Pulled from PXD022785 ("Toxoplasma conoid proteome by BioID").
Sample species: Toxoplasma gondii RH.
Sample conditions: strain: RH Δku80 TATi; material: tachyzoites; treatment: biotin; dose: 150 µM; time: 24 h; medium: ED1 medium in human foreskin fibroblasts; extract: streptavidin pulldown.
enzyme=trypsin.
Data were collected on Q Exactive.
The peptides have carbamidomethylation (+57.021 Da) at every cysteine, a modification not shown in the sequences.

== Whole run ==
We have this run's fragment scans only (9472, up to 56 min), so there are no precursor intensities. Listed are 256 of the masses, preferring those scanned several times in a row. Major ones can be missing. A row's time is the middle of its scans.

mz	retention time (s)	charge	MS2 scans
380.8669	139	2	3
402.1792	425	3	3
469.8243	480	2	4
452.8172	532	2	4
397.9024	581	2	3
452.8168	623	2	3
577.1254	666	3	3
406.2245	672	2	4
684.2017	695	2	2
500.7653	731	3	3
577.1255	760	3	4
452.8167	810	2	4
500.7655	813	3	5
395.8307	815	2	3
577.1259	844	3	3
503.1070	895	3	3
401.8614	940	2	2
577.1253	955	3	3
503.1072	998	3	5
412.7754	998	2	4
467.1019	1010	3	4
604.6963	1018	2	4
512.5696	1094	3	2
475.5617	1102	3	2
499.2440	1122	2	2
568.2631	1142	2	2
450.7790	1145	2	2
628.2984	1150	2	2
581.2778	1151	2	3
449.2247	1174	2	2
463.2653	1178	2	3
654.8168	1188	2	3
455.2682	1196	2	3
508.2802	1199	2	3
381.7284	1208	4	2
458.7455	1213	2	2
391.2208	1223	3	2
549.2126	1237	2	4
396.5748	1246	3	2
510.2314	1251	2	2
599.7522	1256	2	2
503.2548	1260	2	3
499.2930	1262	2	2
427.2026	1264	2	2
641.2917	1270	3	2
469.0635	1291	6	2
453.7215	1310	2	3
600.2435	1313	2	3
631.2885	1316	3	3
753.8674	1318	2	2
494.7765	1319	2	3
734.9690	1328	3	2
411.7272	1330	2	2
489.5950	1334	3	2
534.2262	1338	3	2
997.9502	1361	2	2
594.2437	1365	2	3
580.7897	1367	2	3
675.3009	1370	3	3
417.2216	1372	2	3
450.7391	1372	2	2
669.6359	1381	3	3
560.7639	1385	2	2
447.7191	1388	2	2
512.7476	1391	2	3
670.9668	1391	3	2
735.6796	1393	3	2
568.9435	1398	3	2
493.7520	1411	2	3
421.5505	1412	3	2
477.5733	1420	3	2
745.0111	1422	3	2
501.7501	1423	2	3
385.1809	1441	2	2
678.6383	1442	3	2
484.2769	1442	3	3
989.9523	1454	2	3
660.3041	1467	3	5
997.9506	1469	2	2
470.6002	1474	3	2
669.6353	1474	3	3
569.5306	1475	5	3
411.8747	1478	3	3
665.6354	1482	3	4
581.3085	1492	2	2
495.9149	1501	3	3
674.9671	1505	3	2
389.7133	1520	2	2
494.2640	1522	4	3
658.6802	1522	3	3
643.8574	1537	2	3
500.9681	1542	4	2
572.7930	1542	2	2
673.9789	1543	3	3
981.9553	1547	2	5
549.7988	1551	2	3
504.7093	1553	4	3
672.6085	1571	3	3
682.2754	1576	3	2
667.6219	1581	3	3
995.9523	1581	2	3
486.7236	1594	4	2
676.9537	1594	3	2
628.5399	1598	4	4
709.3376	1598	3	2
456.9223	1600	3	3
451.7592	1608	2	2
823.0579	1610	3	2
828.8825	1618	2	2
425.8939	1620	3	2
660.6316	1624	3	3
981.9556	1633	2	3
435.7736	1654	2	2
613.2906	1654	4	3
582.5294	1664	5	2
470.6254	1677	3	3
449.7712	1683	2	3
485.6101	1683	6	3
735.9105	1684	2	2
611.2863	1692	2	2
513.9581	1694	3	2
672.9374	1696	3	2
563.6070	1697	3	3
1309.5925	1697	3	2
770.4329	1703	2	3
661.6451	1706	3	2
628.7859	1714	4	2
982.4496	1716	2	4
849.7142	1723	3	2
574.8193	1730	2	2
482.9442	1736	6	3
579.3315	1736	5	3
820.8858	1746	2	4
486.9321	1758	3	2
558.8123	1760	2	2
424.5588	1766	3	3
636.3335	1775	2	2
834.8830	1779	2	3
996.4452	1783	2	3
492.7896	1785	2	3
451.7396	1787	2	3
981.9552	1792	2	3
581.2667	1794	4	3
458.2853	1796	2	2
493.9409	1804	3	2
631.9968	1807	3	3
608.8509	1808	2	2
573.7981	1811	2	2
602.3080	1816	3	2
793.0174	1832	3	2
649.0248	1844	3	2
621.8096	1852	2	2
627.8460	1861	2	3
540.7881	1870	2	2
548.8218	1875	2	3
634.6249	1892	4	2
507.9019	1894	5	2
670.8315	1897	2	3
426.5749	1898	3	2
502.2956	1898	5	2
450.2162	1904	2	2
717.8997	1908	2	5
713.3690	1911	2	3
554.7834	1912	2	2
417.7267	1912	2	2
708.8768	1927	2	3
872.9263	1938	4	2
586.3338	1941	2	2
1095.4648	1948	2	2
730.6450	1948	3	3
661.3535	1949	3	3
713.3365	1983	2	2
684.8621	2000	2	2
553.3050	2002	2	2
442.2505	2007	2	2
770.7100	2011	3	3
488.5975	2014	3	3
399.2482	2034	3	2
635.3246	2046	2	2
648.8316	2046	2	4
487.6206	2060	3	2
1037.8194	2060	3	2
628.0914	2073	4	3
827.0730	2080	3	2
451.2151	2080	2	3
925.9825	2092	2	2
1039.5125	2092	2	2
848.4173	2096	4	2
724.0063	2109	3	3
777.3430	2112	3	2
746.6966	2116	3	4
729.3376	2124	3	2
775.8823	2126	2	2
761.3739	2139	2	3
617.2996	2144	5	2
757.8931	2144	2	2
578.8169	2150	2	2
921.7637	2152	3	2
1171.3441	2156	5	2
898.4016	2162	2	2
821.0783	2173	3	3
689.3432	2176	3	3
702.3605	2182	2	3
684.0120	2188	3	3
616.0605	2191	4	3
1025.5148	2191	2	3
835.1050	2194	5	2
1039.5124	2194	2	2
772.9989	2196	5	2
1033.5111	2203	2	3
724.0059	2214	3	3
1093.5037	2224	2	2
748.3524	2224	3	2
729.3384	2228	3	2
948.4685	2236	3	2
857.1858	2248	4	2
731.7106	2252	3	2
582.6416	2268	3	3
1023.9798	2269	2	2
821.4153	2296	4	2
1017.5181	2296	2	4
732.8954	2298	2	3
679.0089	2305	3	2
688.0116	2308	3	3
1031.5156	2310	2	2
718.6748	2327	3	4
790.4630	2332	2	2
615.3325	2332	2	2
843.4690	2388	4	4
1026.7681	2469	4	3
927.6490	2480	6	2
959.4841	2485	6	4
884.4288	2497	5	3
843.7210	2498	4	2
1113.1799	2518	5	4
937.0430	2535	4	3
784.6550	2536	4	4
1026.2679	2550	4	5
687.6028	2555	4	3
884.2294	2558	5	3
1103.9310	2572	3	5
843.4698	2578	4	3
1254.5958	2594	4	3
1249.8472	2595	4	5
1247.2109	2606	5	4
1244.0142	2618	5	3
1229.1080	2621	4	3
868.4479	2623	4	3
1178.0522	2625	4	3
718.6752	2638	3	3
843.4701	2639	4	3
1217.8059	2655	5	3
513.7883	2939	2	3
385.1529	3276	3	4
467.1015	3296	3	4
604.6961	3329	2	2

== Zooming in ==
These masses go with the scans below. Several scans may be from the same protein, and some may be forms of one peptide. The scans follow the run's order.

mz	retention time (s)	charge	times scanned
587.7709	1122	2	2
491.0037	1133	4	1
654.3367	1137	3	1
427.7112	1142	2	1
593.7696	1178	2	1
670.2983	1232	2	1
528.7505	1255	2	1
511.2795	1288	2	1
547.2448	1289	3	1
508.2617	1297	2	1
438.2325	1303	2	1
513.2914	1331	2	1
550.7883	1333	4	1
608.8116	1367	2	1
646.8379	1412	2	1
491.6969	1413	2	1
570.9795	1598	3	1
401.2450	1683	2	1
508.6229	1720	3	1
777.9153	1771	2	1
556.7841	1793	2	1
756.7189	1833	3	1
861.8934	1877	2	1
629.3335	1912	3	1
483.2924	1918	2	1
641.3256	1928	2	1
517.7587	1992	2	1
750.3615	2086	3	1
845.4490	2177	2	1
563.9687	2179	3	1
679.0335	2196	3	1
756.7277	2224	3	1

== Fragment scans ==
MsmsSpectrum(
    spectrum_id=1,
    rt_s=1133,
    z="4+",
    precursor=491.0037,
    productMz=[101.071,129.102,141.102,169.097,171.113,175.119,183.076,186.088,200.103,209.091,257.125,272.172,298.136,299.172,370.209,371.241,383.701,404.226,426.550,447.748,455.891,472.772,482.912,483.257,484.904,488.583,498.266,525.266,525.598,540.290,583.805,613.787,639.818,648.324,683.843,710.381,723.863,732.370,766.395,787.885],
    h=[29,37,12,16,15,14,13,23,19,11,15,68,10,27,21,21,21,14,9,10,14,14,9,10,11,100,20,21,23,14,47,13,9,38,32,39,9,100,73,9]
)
Plausible peptides: {"LGQAQPAESNAKPQHAASR": "99%"}
Protein: Uncharacterized protein (TGRH88_074240, A0A7J6K3S5)
Interpreted peaks:
Imm-Q: 101.071
int PA-CO: 141.102
int PA: 169.097
b2: 171.113
y1: 175.119
int GQ: 186.088
int QA: 200.103
int GQA: 257.125
b3: 299.172
b4: 370.209
y7++: 383.701
y4: 404.226
y8++: 447.748
y14+++: 488.583
b5: 498.266
y10++: 540.290
y11++: 583.805
y12-NH3++: 639.818
y12++: 648.324
y13++: 683.843
y14-NH3++: 723.863
y14++: 732.370
y7: 766.395
y15-NH3++: 787.885

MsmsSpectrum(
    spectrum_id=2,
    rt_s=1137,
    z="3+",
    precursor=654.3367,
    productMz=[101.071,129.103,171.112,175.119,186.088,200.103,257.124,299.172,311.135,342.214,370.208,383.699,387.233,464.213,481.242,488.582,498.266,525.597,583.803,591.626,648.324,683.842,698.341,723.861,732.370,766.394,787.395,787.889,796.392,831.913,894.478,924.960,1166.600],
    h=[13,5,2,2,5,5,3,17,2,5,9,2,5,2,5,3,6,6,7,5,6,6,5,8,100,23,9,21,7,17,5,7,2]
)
The same neutral mass as scan 1, in a different charge state and at about the same time. The peaks in common include scan 1's b5, y1, y7, y7++, y11++, y12++, y13++ and y14++.
Plausible peptides: {"LGQAQPAESNAKPQHAASR": "99%"}
Protein: Uncharacterized protein (TGRH88_074240, A0A7J6K3S5)
Interpreted peaks:
Imm-Q: 101.071
b2: 171.112
y1: 175.119
int GQ: 186.088
int QA: 200.103
int GQA: 257.124
b3: 299.172
a4: 342.214
b4: 370.208
y7++: 383.699
b5-NH3: 481.242
b5: 498.266
y11++: 583.803
y12++: 648.324
y13++: 683.842
y14-NH3++: 723.861
y14++: 732.370
y7: 766.394
y15-H2O++: 787.395
y15-NH3++: 787.889
y15++: 796.392
y16++: 831.913
y8: 894.478
y11: 1166.600

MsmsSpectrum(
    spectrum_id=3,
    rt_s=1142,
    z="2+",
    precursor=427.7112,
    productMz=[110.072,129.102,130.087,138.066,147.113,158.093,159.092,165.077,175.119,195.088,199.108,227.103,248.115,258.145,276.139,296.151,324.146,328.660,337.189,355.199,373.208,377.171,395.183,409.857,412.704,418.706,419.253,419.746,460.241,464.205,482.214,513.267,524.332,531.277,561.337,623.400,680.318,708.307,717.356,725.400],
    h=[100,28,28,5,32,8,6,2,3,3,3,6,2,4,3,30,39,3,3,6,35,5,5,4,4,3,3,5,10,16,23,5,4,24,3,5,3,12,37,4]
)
Plausible peptides: {"HWASPEK": "99%"}
Protein: Uncharacterized protein (TGRH88_074240, A0A7J6K3S5)
Interpreted peaks:
Imm-H: 110.072
y1-H2O: 129.102
y1-NH3: 130.087
y1: 147.113
Imm-W: 159.092
int PE-CO: 199.108
int PE: 227.103
y2-H2O: 258.145
a2: 296.151
b2: 324.146
y3-H2O: 355.199
y3: 373.208
b3-H2O: 377.171
b3: 395.183
parent-H2O++: 418.706
y4: 460.241
b4-H2O: 464.205
b4: 482.214
y5-H2O: 513.267
y5: 531.277
a6: 680.318
b6: 708.307
y6: 717.356

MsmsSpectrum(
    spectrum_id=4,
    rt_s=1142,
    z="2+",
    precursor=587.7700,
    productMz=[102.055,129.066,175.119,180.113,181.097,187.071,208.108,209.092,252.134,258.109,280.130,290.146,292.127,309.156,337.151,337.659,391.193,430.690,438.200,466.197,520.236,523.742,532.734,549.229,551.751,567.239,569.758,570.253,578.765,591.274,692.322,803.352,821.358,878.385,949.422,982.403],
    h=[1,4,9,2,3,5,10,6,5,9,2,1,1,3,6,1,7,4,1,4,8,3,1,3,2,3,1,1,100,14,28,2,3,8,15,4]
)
Plausible peptides: {"QPAGETAETDR": "99%"}
Protein: Uncharacterized protein (TGRH88_074240, A0A7J6K3S5)
Interpreted peaks:
Imm-E: 102.055
int AG: 129.066
y1: 175.119
int GE: 187.071
b2-H2O: 208.108
b2-NH3: 209.092
int AGE: 258.109
b3-NH3: 280.130
y2: 290.146
b4-NH3: 337.151
y6-H2O++: 337.659
y3: 391.193
y8-H2O++: 430.690
b5-NH3: 466.197
y4: 520.236
y10++: 523.742
b6-NH3: 567.239
parent-H2O++: 578.765
y5: 591.274
y6: 692.322
y7-H2O: 803.352
y7: 821.358
y8: 878.385
y9: 949.422
b10-H2O: 982.403

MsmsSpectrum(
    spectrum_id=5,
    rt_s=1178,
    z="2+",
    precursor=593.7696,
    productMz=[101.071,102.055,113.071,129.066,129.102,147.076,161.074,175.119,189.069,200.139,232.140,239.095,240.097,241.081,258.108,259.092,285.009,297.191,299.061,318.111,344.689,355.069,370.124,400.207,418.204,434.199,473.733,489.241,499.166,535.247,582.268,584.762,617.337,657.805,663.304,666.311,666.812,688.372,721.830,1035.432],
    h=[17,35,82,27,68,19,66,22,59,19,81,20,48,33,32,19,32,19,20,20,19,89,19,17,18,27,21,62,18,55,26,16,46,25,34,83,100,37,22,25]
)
Plausible peptides: {"[-17.0265]-QEEEAKANER": "99%"}
Protein: Uncharacterized protein (TGRH88_074240, A0A7J6K3S5)
Interpreted peaks:
Imm-Q: 101.071
Imm-E: 102.055
y1: 175.119
b2: 241.081
y6++: 344.689
b3: 370.124
y7-H2O++: 400.207
y3: 418.204
y8++: 473.733
y4: 489.241
b4: 499.166
parent-H2O++: 584.762
y5: 617.337
y6: 688.372
Probable co-eluting peptide: GMEQPAKNEEQTSDGR (3+, m/z 592.93): b2 189.069, y2 232.140, b3 318.111, y4 434.199, y5 535.247, y6 663.304, y9 1035.432

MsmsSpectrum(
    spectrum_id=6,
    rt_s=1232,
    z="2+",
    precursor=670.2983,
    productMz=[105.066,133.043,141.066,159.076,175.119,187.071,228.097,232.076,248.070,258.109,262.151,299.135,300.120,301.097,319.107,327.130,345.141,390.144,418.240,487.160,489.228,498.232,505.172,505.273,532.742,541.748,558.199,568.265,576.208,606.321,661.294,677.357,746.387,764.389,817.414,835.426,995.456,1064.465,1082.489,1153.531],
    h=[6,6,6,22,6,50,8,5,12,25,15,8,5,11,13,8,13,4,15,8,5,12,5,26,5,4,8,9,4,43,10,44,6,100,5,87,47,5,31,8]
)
Plausible peptides: {"GEASCASATSGVSR": "99%"}
Protein: Uncharacterized protein (TGRH88_074240, A0A7J6K3S5)
Interpreted peaks:
Imm-C(cam): 133.043
a2: 159.076
y1: 175.119
b2: 187.071
int CA: 232.076
int SC: 248.070
b3: 258.109
y2: 262.151
int ASC-H2O: 301.097
int ASC: 319.107
b4-H2O: 327.130
b4: 345.141
int ASCA: 390.144
y4: 418.240
b5-H2O: 487.160
y10-H2O++: 489.228
y10++: 498.232
b5: 505.172
y5: 505.273
y11-H2O++: 532.742
y11++: 541.748
b6-H2O: 558.199
y12-H2O++: 568.265
b6: 576.208
y6: 606.321
parent-H2O++: 661.294
y7: 677.357
y8: 764.389
y9-H2O: 817.414
y9: 835.426
y10: 995.456
y11: 1082.489
y12: 1153.531

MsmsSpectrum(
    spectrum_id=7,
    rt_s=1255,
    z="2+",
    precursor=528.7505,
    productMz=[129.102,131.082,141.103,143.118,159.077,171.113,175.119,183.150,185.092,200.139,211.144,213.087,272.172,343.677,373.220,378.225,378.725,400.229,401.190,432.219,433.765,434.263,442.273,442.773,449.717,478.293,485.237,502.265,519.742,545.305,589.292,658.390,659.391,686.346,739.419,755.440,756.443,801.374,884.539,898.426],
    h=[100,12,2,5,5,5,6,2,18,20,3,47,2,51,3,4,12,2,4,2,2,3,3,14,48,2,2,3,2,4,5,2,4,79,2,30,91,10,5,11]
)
Plausible peptides: {"SAPDPSETPR": "99%"}
Protein: Uncharacterized protein (TGRH88_074240, A0A7J6K3S5)
Interpreted peaks:
a2: 131.082
b2: 159.077
y1: 175.119
y2: 272.172
y6++: 343.677
y3: 373.220
y7++: 401.190
y8++: 449.717
y9++: 485.237
y4: 502.265
parent-H2O++: 519.742
y5: 589.292
y6: 686.346
y7: 801.374
y8: 898.426

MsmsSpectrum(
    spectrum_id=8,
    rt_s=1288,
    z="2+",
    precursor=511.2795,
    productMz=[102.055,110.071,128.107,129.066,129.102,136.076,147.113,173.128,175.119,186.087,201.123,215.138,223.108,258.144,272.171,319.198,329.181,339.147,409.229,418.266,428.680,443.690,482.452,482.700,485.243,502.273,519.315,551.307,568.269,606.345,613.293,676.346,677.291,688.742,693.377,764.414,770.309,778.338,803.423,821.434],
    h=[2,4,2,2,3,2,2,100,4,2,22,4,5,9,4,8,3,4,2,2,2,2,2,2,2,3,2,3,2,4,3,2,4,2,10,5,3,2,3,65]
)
Plausible peptides: {"SIGASSTVTAK": "99%"}
Protein: Uncharacterized protein (TGRH88_074240, A0A7J6K3S5)
Interpreted peaks:
int GA: 129.066
y1-H2O: 129.102
y1: 147.113
a2: 173.128
b2: 201.123
b3: 258.144
y3: 319.198
b4: 329.181
y4: 418.266
parent-H2O++: 502.273
y5: 519.315
y6: 606.345
y7-NH3: 676.346
y7: 693.377
y8: 764.414
y9-H2O: 803.423
y9: 821.434

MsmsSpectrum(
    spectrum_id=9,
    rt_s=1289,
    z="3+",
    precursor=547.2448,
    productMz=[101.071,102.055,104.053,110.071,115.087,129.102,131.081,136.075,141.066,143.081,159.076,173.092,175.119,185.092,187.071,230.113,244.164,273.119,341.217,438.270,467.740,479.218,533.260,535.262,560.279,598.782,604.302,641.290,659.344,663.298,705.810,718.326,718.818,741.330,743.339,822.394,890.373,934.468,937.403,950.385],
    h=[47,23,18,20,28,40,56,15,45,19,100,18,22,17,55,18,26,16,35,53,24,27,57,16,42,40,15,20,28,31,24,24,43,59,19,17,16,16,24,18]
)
Plausible peptides: {"GEQEMMSNHASPPPK": "99%"}
Protein: Uncharacterized protein (TGRH88_074240, A0A7J6K3S5)
Interpreted peaks:
Imm-Q: 101.071
Imm-E: 102.055
Imm-M: 104.053
Imm-H: 110.071
y1-H2O: 129.102
a2: 159.076
int SP: 185.092
b2: 187.071
y2: 244.164
y3: 341.217
y4: 438.270
y9++: 467.740
y10++: 533.260
y11++: 598.782
y12++: 663.298
y13-H2O++: 718.326
y13-NH3++: 718.818
y9: 934.468

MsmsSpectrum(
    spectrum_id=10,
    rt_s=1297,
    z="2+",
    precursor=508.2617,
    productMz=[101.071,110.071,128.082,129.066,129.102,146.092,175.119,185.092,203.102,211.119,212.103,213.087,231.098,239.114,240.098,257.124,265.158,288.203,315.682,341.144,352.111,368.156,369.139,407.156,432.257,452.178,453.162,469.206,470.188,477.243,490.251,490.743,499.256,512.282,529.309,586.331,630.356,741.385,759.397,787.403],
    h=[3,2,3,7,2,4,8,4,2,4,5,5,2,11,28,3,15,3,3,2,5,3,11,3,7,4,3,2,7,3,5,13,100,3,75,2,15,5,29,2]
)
Plausible peptides: {"QQETPGSLR": "99%"}
Protein: Uncharacterized protein (TGRH88_074240, A0A7J6K3S5)
Interpreted peaks:
a1: 101.071
y1: 175.119
int ET-CO: 203.102
int ET-H2O: 213.087
int ET: 231.098
b2-H2O: 239.114
b2-NH3: 240.098
b2: 257.124
y5++: 265.158
y2: 288.203
y6++: 315.682
b3-H2O: 368.156
b3-NH3: 369.139
y4: 432.257
b4-H2O: 469.206
b4-NH3: 470.188
parent-H2O++: 499.256
y5-NH3: 512.282
y5: 529.309
y6: 630.356
y7-H2O: 741.385
y7: 759.397

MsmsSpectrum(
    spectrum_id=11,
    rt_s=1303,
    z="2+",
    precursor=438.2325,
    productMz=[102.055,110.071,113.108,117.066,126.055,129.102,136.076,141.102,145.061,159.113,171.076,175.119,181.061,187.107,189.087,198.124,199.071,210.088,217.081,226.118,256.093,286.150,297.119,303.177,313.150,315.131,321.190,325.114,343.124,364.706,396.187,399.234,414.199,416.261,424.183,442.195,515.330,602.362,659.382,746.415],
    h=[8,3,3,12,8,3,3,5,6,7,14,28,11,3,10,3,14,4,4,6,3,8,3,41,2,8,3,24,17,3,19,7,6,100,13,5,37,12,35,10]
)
Plausible peptides: {"ESGSVLQR": "99%"}
Protein: Uncharacterized protein (TGRH88_074240, A0A7J6K3S5)
Interpreted peaks:
a1: 102.055
int SG-CO: 117.066
int SG: 145.061
int SV-CO: 159.113
y1: 175.119
int SV: 187.107
a2: 189.087
b2-H2O: 199.071
b2: 217.081
b3-H2O: 256.093
y2-NH3: 286.150
y2: 303.177
y6-H2O++: 321.190
b4-H2O: 343.124
y7-H2O++: 364.706
y3-NH3: 399.234
y3: 416.261
b5-H2O: 442.195
y4: 515.330
y5: 602.362
y6: 659.382
y7: 746.415

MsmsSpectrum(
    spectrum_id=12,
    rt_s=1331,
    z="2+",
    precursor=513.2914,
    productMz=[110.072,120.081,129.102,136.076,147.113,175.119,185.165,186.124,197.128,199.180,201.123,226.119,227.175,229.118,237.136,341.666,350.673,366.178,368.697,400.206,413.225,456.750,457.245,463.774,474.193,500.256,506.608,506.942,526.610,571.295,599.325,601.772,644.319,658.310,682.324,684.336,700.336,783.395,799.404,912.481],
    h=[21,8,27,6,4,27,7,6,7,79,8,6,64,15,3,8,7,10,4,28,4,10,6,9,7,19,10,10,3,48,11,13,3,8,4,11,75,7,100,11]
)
Plausible peptides: {"LLVEASTHR": "99%"}
Protein: Uncharacterized protein (TGRH88_074240, A0A7J6K3S5)
Interpreted peaks:
Imm-H: 110.072
y1: 175.119
a2: 199.180
int VE-CO: 201.123
b2: 227.175
int VE: 229.118
y6-H2O++: 341.666
y6++: 350.673
y7++: 400.206
y3: 413.225
y8++: 456.750
y4: 500.256
y5: 571.295
y6-H2O: 682.324
y6: 700.336
y7: 799.404
y8: 912.481

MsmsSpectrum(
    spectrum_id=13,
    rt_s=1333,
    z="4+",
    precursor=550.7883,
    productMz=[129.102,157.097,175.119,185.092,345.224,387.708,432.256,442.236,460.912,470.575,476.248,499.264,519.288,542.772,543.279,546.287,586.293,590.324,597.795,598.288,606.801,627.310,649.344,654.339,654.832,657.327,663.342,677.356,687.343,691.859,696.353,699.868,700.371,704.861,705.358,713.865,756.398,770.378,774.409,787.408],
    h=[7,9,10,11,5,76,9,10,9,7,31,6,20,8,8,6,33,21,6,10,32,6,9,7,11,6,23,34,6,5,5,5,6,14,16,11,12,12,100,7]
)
Plausible peptides: {"GRVEGSPSKGEQLTPSASSAVR": "99%"}
Protein: Uncharacterized protein (TGRH88_074240, A0A7J6K3S5)
Interpreted peaks:
int SP-CO: 157.097
y1: 175.119
int SP: 185.092
y3: 345.224
y8++: 387.708
y4: 432.256
b4: 442.236
b14+++: 476.248
b5: 499.264
y5: 519.288
b11++: 542.772
b11++ isotope: 543.279
parent-H2O++++: 546.287
b6: 586.293
y6: 590.324
b12-H2O++: 597.795
b12-NH3++: 598.288
b12++: 606.801
int PSKGEQ: 627.310
b13-H2O++: 654.339
b13-NH3++: 654.832
b13++: 663.342
y7: 677.356
b14-H2O++: 704.861
b14-NH3++: 705.358
b14++: 713.865
y8-H2O: 756.398
b8: 770.378
y8: 774.409

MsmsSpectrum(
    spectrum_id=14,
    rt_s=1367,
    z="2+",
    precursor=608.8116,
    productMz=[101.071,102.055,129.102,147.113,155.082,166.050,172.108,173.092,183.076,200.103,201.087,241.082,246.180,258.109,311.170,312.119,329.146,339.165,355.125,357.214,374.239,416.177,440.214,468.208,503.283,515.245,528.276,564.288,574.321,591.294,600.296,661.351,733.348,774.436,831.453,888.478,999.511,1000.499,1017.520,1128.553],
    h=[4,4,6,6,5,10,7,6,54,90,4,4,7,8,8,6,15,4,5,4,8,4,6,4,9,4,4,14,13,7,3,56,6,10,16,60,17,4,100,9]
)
Plausible peptides: {"AQEGGISAEQVK": "99%"}
Protein: Uncharacterized protein (TGRH88_074240, A0A7J6K3S5)
Interpreted peaks:
Imm-Q: 101.071
Imm-E: 102.055
y1-H2O: 129.102
y1: 147.113
a2: 172.108
int AE-CO: 173.092
b2-NH3: 183.076
b2: 200.103
int AE: 201.087
y2: 246.180
int QE: 258.109
b3-NH3: 312.119
b3: 329.146
y3-NH3: 357.214
y3: 374.239
int SAEQ: 416.177
y4: 503.283
y11-H2O++: 564.288
y5: 574.321
parent-NH3++: 600.296
y6: 661.351
y7: 774.436
y8: 831.453
y9: 888.478
y10-H2O: 999.511
y10-NH3: 1000.499
y10: 1017.520
y11-NH3: 1128.553

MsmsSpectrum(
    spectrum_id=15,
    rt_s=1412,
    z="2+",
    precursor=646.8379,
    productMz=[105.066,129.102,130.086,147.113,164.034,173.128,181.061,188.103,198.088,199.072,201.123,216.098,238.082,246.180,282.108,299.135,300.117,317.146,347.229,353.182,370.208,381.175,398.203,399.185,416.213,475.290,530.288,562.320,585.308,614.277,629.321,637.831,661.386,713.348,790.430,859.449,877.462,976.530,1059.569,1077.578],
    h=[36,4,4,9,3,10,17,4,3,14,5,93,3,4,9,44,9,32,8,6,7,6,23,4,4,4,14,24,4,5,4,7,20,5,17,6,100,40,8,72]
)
Plausible peptides: {"SQTVSEVSQTVK": "99%"}
Protein: Uncharacterized protein (TGRH88_074240, A0A7J6K3S5)
Interpreted peaks:
y1-H2O: 129.102
y1-NH3: 130.086
y1: 147.113
int TV-CO: 173.128
a2: 188.103
b2-H2O: 198.088
b2-NH3: 199.072
int TV: 201.123
b2: 216.098
y2: 246.180
b3-H2O: 299.135
b3-NH3: 300.117
b3: 317.146
y3: 347.229
b4-H2O: 398.203
b4-NH3: 399.185
b4: 416.213
y4: 475.290
y10-H2O++: 530.288
y5: 562.320
b6-H2O: 614.277
parent-H2O++: 637.831
y6: 661.386
b7-H2O: 713.348
y7: 790.430
y8-H2O: 859.449
y8: 877.462
y9: 976.530
y10-H2O: 1059.569
y10: 1077.578

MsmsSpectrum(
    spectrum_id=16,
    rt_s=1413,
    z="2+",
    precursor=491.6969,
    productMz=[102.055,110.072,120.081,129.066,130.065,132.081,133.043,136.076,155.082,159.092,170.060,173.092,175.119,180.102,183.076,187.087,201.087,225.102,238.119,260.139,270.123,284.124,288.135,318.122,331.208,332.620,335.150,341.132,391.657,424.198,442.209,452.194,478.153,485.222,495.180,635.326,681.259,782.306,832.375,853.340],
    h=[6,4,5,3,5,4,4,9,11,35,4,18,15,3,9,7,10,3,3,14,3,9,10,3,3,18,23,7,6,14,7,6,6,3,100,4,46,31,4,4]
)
Plausible peptides: {"EATWCCR": "99%"}
Protein: Uncharacterized protein (TGRH88_074240, A0A7J6K3S5)
Interpreted peaks:
a1: 102.055
Imm-C(cam): 133.043
Imm-W: 159.092
a2: 173.092
y1: 175.119
b2-H2O: 183.076
b2: 201.087
int TW-CO: 260.139
int TW-H2O: 270.123
b3-H2O: 284.124
int TW: 288.135
y2-NH3: 318.122
y4-NH3++: 332.620
y2: 335.150
y4++: 341.132
y5++: 391.657
y3-NH3: 478.153
y3: 495.180
y4: 681.259
y5: 782.306
y6: 853.340

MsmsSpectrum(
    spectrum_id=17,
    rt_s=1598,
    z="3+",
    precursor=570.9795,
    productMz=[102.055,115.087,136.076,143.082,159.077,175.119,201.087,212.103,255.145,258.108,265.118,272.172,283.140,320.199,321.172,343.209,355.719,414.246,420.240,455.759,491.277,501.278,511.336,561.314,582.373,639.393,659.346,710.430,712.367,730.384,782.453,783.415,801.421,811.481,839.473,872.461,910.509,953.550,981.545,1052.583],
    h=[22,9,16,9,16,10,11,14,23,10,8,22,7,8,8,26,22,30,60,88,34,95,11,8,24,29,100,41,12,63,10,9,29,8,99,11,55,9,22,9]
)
Plausible peptides: {"RLQLAGAEAAASASAAPR": "99%"}
Protein: Uncharacterized protein (TGRH88_074240, A0A7J6K3S5)
Interpreted peaks:
Imm-E: 102.055
int AA-CO: 115.087
int AA: 143.082
int AS: 159.077
y1: 175.119
int AE: 201.087
y2-NH3: 255.145
int GAE: 258.108
y2: 272.172
b6++: 320.199
y7-H2O++: 321.172
y3: 343.209
b7++: 355.719
y4: 414.246
b8++: 420.240
b9++: 455.759
b10++: 491.277
y5: 501.278
b4: 511.336
b5: 582.373
b6: 639.393
y7: 659.346
b7: 710.430
y8-H2O: 712.367
y8: 730.384
y9-H2O: 783.415
y9: 801.421
a8: 811.481
b8: 839.473
y10: 872.461
b9: 910.509
a10: 953.550
b10: 981.545
b11: 1052.583

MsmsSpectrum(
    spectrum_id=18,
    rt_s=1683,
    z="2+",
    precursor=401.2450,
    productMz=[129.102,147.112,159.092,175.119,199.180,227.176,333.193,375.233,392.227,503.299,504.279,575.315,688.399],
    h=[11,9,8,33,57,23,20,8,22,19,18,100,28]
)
Plausible peptides: {"LLAELSR": "99%"}
Protein: Uncharacterized protein (TGRH88_074240, A0A7J6K3S5)
Interpreted peaks:
y1: 175.119
a2: 199.180
b2: 227.176
y3: 375.233
y4: 504.279
y5: 575.315
y6: 688.399

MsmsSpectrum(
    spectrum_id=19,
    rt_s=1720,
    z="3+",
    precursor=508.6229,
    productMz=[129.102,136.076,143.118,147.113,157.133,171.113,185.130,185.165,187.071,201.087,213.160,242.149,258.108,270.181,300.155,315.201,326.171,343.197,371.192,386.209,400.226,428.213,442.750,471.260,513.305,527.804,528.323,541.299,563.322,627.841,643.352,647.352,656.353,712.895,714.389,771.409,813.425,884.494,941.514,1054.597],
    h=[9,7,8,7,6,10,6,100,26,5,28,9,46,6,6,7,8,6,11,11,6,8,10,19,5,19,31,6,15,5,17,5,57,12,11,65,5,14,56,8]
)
Plausible peptides: {"VLGEALGLGADGRPAK": "99%"}
Protein: Uncharacterized protein (TGRH88_074240, A0A7J6K3S5)
Interpreted peaks:
y1-H2O: 129.102
int LG-CO: 143.118
y1: 147.113
int AL-CO: 157.133
int LG: 171.113
int AL: 185.130
a2: 185.165
int GE: 187.071
int EA: 201.087
b2: 213.160
int ALG: 242.149
int GEA: 258.108
b3: 270.181
int LGE: 300.155
y3: 315.201
int LGEA: 371.192
y8++: 386.209
y9++: 442.750
y10++: 471.260
y11++: 527.804
y5: 528.323
y12++: 563.322
y13++: 627.841
y6: 643.352
y14-H2O++: 647.352
y14++: 656.353
y15++: 712.895
y7: 714.389
y8: 771.409
y9: 884.494
y10: 941.514
y11: 1054.597

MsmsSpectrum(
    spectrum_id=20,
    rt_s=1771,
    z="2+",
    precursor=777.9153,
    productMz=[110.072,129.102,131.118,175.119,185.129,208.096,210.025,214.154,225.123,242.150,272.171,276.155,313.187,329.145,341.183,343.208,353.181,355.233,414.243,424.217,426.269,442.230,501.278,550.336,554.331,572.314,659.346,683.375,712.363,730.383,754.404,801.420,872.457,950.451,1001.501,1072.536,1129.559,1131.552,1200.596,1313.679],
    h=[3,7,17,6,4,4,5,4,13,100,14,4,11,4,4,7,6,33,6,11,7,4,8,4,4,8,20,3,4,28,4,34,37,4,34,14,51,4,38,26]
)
Relative to scan 17, this peptide measures about 156.10 Da lighter. Shared peaks include scan 17's y2, y3, y4, y5, y7, y8, y9 and y10. Shifted by that mass: scan 17's b4 to 355.233 (b3 here), b5 to 426.269 (b4 here), b7 to 554.331 (b6 here), b8 to 683.375 (b7 here), b9 to 754.404 (b8 here).
Plausible peptides: {"LQLAGAEAAASASAAPR": "99%"}
Protein: Uncharacterized protein (TGRH88_074240, A0A7J6K3S5)
Interpreted peaks:
y1: 175.119
int LA: 185.129
a2: 214.154
b2-NH3: 225.123
b2: 242.150
y2: 272.171
int QLA: 313.187
int AGAE: 329.145
y3: 343.208
b3: 355.233
y4: 414.243
b4: 426.269
y5: 501.278
b6: 554.331
y6: 572.314
y7: 659.346
b7: 683.375
y8: 730.383
b8: 754.404
y9: 801.420
y10: 872.457
y11: 1001.501
y12: 1072.536
y13: 1129.559
y14: 1200.596
y15: 1313.679

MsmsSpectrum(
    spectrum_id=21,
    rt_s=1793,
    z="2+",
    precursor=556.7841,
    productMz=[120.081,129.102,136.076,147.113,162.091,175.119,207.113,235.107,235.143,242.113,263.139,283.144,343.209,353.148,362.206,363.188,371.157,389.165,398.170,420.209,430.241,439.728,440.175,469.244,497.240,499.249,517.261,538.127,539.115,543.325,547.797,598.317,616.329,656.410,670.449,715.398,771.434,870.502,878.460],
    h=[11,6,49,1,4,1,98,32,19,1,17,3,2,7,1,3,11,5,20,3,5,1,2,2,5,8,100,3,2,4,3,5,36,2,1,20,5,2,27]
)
Plausible peptides: {"SFYVVPGSEK": "99%"}
Protein: Uncharacterized protein (TGRH88_074240, A0A7J6K3S5)
Interpreted peaks:
Imm-F: 120.081
y1-H2O: 129.102
Imm-Y: 136.076
y1: 147.113
a2: 207.113
b2: 235.107
int YV-CO: 235.143
int PGS: 242.113
int YV: 263.139
int YVV: 362.206
y3: 363.188
int PGSE: 371.157
b3: 398.170
y4: 420.209
a4: 469.244
b4: 497.240
y5-H2O: 499.249
y5: 517.261
y6-H2O: 598.317
y6: 616.329
y7: 715.398
y8: 878.460
Probable co-eluting peptide: QNVDLLSPAR (2+, m/z 556.81): y1 175.119, y3 343.209, y4 430.241, y5 543.325, y6 656.410, y7 771.434, y8 870.502

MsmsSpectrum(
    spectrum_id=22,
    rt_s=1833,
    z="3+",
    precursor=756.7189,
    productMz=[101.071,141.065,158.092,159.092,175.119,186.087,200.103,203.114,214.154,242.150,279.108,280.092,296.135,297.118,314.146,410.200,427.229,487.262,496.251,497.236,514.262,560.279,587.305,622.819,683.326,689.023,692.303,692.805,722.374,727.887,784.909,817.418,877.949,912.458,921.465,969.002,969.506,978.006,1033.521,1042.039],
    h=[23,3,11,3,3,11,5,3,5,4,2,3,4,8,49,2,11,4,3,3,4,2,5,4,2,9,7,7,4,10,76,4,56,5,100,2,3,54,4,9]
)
Plausible peptides: {"NAQLSWGGPLAAERPAAQTSSR": "99%"}
Protein: Uncharacterized protein (TGRH88_074240, A0A7J6K3S5)
Interpreted peaks:
Imm-Q: 101.071
a2: 158.092
Imm-W: 159.092
y1: 175.119
b2: 186.087
int AQ: 200.103
int QL-CO: 214.154
int QL: 242.150
b3-H2O: 296.135
b3-NH3: 297.118
b3: 314.146
b4-NH3: 410.200
b4: 427.229
y9++: 487.262
b5-H2O: 496.251
b5-NH3: 497.236
b5: 514.262
y5-H2O: 560.279
y11++: 587.305
y12++: 622.819
y14++: 727.887
y16++: 784.909
y8: 817.418
y17++: 877.949
y18-H2O++: 912.458
y18++: 921.465
y19-H2O++: 969.002
y19-H2O++ isotope: 969.506
y19++: 978.006
y20-NH3++: 1033.521
y20++: 1042.039

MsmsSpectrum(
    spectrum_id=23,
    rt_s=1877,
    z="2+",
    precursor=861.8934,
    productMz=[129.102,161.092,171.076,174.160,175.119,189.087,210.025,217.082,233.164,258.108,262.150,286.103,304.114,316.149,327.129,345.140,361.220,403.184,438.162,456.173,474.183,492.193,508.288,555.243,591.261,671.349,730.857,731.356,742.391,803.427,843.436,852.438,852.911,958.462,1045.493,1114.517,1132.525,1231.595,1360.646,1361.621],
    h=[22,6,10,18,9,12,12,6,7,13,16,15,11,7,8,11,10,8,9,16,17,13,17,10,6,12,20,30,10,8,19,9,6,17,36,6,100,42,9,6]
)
Plausible peptides: {"STSSEVSSDTAYFVSR": "99%"}
Protein: Uncharacterized protein (TGRH88_074240, A0A7J6K3S5)
Interpreted peaks:
a2: 161.092
b2-H2O: 171.076
y1: 175.119
b2: 189.087
int SE: 217.082
b3-H2O: 258.108
y2: 262.150
int SSE-H2O: 286.103
int SSE: 304.114
int SEV: 316.149
b4-H2O: 345.140
y3: 361.220
int SSEV: 403.184
b5-H2O: 474.183
b5: 492.193
y4: 508.288
b6: 591.261
y5: 671.349
y6: 742.391
y7: 843.436
y8: 958.462
y9: 1045.493
y10-H2O: 1114.517
y10: 1132.525
y11: 1231.595
y12: 1360.646

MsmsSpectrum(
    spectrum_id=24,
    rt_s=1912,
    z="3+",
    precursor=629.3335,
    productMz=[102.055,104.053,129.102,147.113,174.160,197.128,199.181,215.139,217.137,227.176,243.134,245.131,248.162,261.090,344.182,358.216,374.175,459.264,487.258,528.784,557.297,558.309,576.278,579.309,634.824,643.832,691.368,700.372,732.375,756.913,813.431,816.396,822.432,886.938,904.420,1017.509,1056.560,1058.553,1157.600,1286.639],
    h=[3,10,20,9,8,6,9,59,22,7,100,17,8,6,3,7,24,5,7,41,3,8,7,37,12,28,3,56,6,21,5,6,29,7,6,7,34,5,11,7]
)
Plausible peptides: {"LEMLLETPQVRPCATK": "99%"}
Protein: Uncharacterized protein (TGRH88_074240, A0A7J6K3S5)
Interpreted peaks:
Imm-E: 102.055
Imm-M: 104.053
y1-H2O: 129.102
y1: 147.113
int LL-CO: 199.181
a2: 215.139
int ML-CO: 217.137
int LL: 227.176
b2: 243.134
int ML: 245.131
y2: 248.162
int EM: 261.090
int LET: 344.182
int MLL: 358.216
b3: 374.175
a4: 459.264
b4: 487.258
y9++: 528.784
y5: 576.278
y10++: 579.309
y11-H2O++: 634.824
y11++: 643.832
y12-H2O++: 691.368
y12++: 700.372
y6: 732.375
y13++: 756.913
y7-H2O: 813.431
y14++: 822.432
y9: 1056.560
y10: 1157.600
y11: 1286.639

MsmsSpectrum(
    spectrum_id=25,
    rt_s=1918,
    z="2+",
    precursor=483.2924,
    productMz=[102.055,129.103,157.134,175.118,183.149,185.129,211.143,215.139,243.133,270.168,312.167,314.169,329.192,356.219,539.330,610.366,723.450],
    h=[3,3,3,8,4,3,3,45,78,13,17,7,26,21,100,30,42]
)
Plausible peptides: {"LELAPIPGR": "99%"}
Protein: Uncharacterized protein (TGRH88_074240, A0A7J6K3S5)
Interpreted peaks:
Imm-E: 102.055
int LA-CO: 157.134
y1: 175.118
int PI-CO: 183.149
int LA: 185.129
int PI: 211.143
a2: 215.139
b2: 243.133
y5++: 270.168
y3-NH3: 312.167
int ELA: 314.169
y3: 329.192
b3: 356.219
y5: 539.330
y6: 610.366
y7: 723.450

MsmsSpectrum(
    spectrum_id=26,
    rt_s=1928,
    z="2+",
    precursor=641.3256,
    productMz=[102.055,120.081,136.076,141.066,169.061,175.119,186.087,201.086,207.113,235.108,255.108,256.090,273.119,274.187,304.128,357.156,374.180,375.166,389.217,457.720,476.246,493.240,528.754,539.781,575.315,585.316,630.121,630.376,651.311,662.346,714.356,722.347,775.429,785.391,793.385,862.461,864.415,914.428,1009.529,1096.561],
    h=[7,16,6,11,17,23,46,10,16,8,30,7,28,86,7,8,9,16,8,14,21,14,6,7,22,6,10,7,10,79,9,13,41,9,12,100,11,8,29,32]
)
Plausible peptides: {"ANSFSLSVSDVR": "99%"}
Protein: Uncharacterized protein (TGRH88_074240, A0A7J6K3S5)
Interpreted peaks:
Imm-F: 120.081
b2-NH3: 169.061
y1: 175.119
b2: 186.087
int SF-CO: 207.113
int SF: 235.108
b3-H2O: 255.108
b3-NH3: 256.090
b3: 273.119
y2: 274.187
y3: 389.217
y4: 476.246
y10-H2O++: 539.781
y5: 575.315
y6: 662.346
y7: 775.429
y8: 862.461
y9: 1009.529
y10: 1096.561

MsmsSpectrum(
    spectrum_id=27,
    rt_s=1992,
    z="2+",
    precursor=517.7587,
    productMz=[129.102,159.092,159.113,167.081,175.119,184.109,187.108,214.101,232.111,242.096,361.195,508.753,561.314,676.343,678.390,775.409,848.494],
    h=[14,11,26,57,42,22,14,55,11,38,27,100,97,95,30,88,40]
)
Plausible peptides: {"QMVDSLWR": "99%"}
Protein: Uncharacterized protein (TGRH88_074240, A0A7J6K3S5)
Interpreted peaks:
Imm-W: 159.092
y1: 175.119
a2: 232.111
b2-H2O: 242.096
y2: 361.195
parent-H2O++: 508.753
y4: 561.314
y5: 676.343
y6: 775.409

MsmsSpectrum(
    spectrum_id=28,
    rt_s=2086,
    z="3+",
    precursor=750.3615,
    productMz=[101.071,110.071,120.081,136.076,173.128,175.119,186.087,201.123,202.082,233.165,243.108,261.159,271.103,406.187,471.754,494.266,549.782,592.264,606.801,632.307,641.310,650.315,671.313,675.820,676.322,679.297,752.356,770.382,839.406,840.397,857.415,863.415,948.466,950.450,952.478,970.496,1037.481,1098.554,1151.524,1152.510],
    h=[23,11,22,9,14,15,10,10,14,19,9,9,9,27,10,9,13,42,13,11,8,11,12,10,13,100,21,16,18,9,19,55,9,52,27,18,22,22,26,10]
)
Plausible peptides: {"LFDAHSVSLQNSSLASWCAR": "99%"}
Protein: Uncharacterized protein (TGRH88_074240, A0A7J6K3S5)
Interpreted peaks:
Imm-Q: 101.071
Imm-H: 110.071
Imm-F: 120.081
int SL-CO: 173.128
y1: 175.119
int SL: 201.123
int NS: 202.082
a2: 233.165
int QN: 243.108
b2: 261.159
y3: 406.187
b10++: 549.782
y4: 592.264
b11++: 606.801
b12-H2O++: 641.310
b12++: 650.315
b6: 671.313
y5: 679.297
b7: 770.382
b8-H2O: 839.406
b8: 857.415
y7: 863.415
y8: 950.450
b9-H2O: 952.478
b9: 970.496
y9: 1037.481
b10: 1098.554
y10: 1151.524

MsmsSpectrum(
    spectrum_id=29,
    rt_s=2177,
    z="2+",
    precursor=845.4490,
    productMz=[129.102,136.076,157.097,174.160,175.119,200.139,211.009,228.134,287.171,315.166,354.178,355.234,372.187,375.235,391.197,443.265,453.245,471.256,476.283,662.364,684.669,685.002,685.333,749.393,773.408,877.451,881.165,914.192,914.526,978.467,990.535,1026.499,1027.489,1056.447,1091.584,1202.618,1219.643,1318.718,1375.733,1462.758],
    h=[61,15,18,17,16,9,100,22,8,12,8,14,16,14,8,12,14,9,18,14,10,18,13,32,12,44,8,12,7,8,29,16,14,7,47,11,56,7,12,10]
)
Plausible peptides: {"GVASGVQTLQSWTSLR": "99%"}
Protein: Uncharacterized protein (TGRH88_074240, A0A7J6K3S5)
Interpreted peaks:
a2: 129.102
b2: 157.097
y1: 175.119
a3: 200.139
b3: 228.134
a4: 287.171
b4: 315.166
b5-H2O: 354.178
b5: 372.187
y3: 375.235
b6-H2O: 453.245
b6: 471.256
y4: 476.283
y5: 662.364
y6: 749.393
y7: 877.451
y8: 990.535
y9: 1091.584
y10-NH3: 1202.618
y10: 1219.643
y11: 1318.718
y12: 1375.733
y13: 1462.758

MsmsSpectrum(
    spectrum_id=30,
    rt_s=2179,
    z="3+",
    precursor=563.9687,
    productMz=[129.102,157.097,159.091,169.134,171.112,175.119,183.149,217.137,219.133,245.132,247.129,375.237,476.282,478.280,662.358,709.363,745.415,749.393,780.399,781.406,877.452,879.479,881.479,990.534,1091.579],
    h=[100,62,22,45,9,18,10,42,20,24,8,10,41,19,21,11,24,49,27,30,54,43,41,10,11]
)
The same neutral mass as scan 29, at another charge and at about the same time. The peaks in common include scan 29's y1, y3, y4, y5, y6, y7, y8 and y9.
Plausible peptides: {"GVASGVQTLQSWTSLR": "99%"}
Protein: Uncharacterized protein (TGRH88_074240, A0A7J6K3S5)
Interpreted peaks:
a2: 129.102
b2: 157.097
Imm-W: 159.091
int VA: 171.112
y1: 175.119
y3: 375.237
y4: 476.282
y5: 662.358
y6: 749.393
y7: 877.452
y8: 990.534
y9: 1091.579

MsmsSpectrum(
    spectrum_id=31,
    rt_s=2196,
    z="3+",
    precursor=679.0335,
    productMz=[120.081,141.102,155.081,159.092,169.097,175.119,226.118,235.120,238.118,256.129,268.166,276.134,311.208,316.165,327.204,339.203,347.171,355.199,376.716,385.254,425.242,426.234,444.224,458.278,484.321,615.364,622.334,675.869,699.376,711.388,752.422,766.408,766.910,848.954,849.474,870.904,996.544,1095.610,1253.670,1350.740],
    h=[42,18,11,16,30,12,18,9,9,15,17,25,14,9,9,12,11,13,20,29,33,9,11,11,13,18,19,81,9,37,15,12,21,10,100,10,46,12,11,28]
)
Plausible peptides: {"LGPAFQAPSAVFPHMVPIR": "99%"}
Protein: Uncharacterized protein (TGRH88_074240, A0A7J6K3S5)
Interpreted peaks:
Imm-F: 120.081
int PA-CO: 141.102
int GP: 155.081
int PA: 169.097
y1: 175.119
int GPA: 226.118
int PH: 235.120
int APS-H2O: 238.118
int APS: 256.129
b3: 268.166
int FQ: 276.134
a4: 311.208
int PAF: 316.165
b4: 339.203
int AFQ: 347.171
int PSAV: 355.199
y6++: 376.716
y3: 385.254
y7++: 425.242
int PAFQ: 444.224
y4: 484.321
y5: 615.364
y17+++: 622.334
y12++: 675.869
y13++: 711.388
y6: 752.422
y14-H2O++: 766.408
y14-NH3++: 766.910
y15++: 848.954
y7: 849.474
y8: 996.544
y9: 1095.610
y11: 1253.670
y12: 1350.740

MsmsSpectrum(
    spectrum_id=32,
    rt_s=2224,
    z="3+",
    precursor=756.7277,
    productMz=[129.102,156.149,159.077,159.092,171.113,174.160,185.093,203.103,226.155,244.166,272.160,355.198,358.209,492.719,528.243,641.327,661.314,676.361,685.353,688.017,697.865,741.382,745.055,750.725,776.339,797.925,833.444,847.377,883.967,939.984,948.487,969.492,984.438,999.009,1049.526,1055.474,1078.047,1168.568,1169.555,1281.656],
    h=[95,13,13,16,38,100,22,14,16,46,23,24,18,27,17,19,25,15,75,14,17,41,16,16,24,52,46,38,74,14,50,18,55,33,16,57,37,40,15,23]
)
Plausible peptides: {"IGTTETALSLLLAHADSSENPK": "99%"}
Protein: Uncharacterized protein (TGRH88_074240, A0A7J6K3S5)
Interpreted peaks:
y1-H2O: 129.102
int GT: 159.077
b2: 171.113
int TT-H2O: 185.093
int TT: 203.103
y2-H2O: 226.155
y2: 244.166
b3: 272.160
b4-H2O: 355.198
y3: 358.209
y9++: 492.719
y10++: 528.243
y12++: 641.327
y6: 661.314
y13++: 697.865
y14++: 741.382
parent-H2O+++: 750.725
y7: 776.339
y15++: 797.925
y16++: 833.444
y8: 847.377
y17++: 883.967
y18-NH3++: 939.984
y18++: 948.487
y9: 984.438
y19++: 999.009
y20++: 1049.526
y10: 1055.474
y21++: 1078.047
y11: 1168.568
y12: 1281.656

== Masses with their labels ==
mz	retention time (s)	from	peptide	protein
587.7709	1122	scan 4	QPAGETAETDR	Uncharacterized protein (A0A7J6K3S5)
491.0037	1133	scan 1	LGQAQPAESNAKPQHAASR	Uncharacterized protein (A0A7J6K3S5)
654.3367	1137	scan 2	LGQAQPAESNAKPQHAASR	Uncharacterized protein (A0A7J6K3S5)
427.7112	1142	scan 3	HWASPEK	Uncharacterized protein (A0A7J6K3S5)
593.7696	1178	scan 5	[-17.0265]-QEEEAKANER	Uncharacterized protein (A0A7J6K3S5)
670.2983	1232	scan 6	GEASCASATSGVSR	Uncharacterized protein (A0A7J6K3S5)
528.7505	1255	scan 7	SAPDPSETPR	Uncharacterized protein (A0A7J6K3S5)
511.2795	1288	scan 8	SIGASSTVTAK	Uncharacterized protein (A0A7J6K3S5)
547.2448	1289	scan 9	GEQEMMSNHASPPPK	Uncharacterized protein (A0A7J6K3S5)
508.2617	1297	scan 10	QQETPGSLR	Uncharacterized protein (A0A7J6K3S5)
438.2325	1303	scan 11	ESGSVLQR	Uncharacterized protein (A0A7J6K3S5)
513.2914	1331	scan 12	LLVEASTHR	Uncharacterized protein (A0A7J6K3S5)
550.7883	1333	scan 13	GRVEGSPSKGEQLTPSASSAVR	Uncharacterized protein (A0A7J6K3S5)
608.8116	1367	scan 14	AQEGGISAEQVK	Uncharacterized protein (A0A7J6K3S5)
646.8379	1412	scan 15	SQTVSEVSQTVK	Uncharacterized protein (A0A7J6K3S5)
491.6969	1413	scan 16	EATWCCR	Uncharacterized protein (A0A7J6K3S5)
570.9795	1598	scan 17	RLQLAGAEAAASASAAPR	Uncharacterized protein (A0A7J6K3S5)
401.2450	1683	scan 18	LLAELSR	Uncharacterized protein (A0A7J6K3S5)
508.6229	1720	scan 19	VLGEALGLGADGRPAK	Uncharacterized protein (A0A7J6K3S5)
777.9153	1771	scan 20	LQLAGAEAAASASAAPR	Uncharacterized protein (A0A7J6K3S5)
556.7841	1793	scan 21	SFYVVPGSEK	Uncharacterized protein (A0A7J6K3S5)
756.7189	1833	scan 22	NAQLSWGGPLAAERPAAQTSSR	Uncharacterized protein (A0A7J6K3S5)
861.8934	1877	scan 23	STSSEVSSDTAYFVSR	Uncharacterized protein (A0A7J6K3S5)
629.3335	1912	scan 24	LEMLLETPQVRPCATK	Uncharacterized protein (A0A7J6K3S5)
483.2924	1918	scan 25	LELAPIPGR	Uncharacterized protein (A0A7J6K3S5)
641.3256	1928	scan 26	ANSFSLSVSDVR	Uncharacterized protein (A0A7J6K3S5)
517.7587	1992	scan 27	QMVDSLWR	Uncharacterized protein (A0A7J6K3S5)
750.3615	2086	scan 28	LFDAHSVSLQNSSLASWCAR	Uncharacterized protein (A0A7J6K3S5)
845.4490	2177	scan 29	GVASGVQTLQSWTSLR	Uncharacterized protein (A0A7J6K3S5)
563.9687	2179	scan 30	GVASGVQTLQSWTSLR	Uncharacterized protein (A0A7J6K3S5)
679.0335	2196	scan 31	LGPAFQAPSAVFPHMVPIR	Uncharacterized protein (A0A7J6K3S5)
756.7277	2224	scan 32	IGTTETALSLLLAHADSSENPK	Uncharacterized protein (A0A7J6K3S5)

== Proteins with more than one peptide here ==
- Scans 1, 2, 3, 4, 5, 6, 7, 8, 9, 10, 11, 12, 13, 14, 15, 16, 17, 18, 19, 20, 21, 22, 23, 24, 25, 26, 27, 28, 29, 30, 31 and 32: 30 peptides of Uncharacterized protein (TGRH88_074240, A0A7J6K3S5). These scans cover residues 2-23, 31-41, 49-60, 128-142, 149-158, 237-245, 251-277, 293-338, 356-377, 392-400, 512-518, 584-599, 644-655, 657-688, 699-720, 740-753, 844-853, 860-879, 1052-1061, 1063-1089, 1183-1198, 1209-1219 and 1273-1279 of its 1289 residues.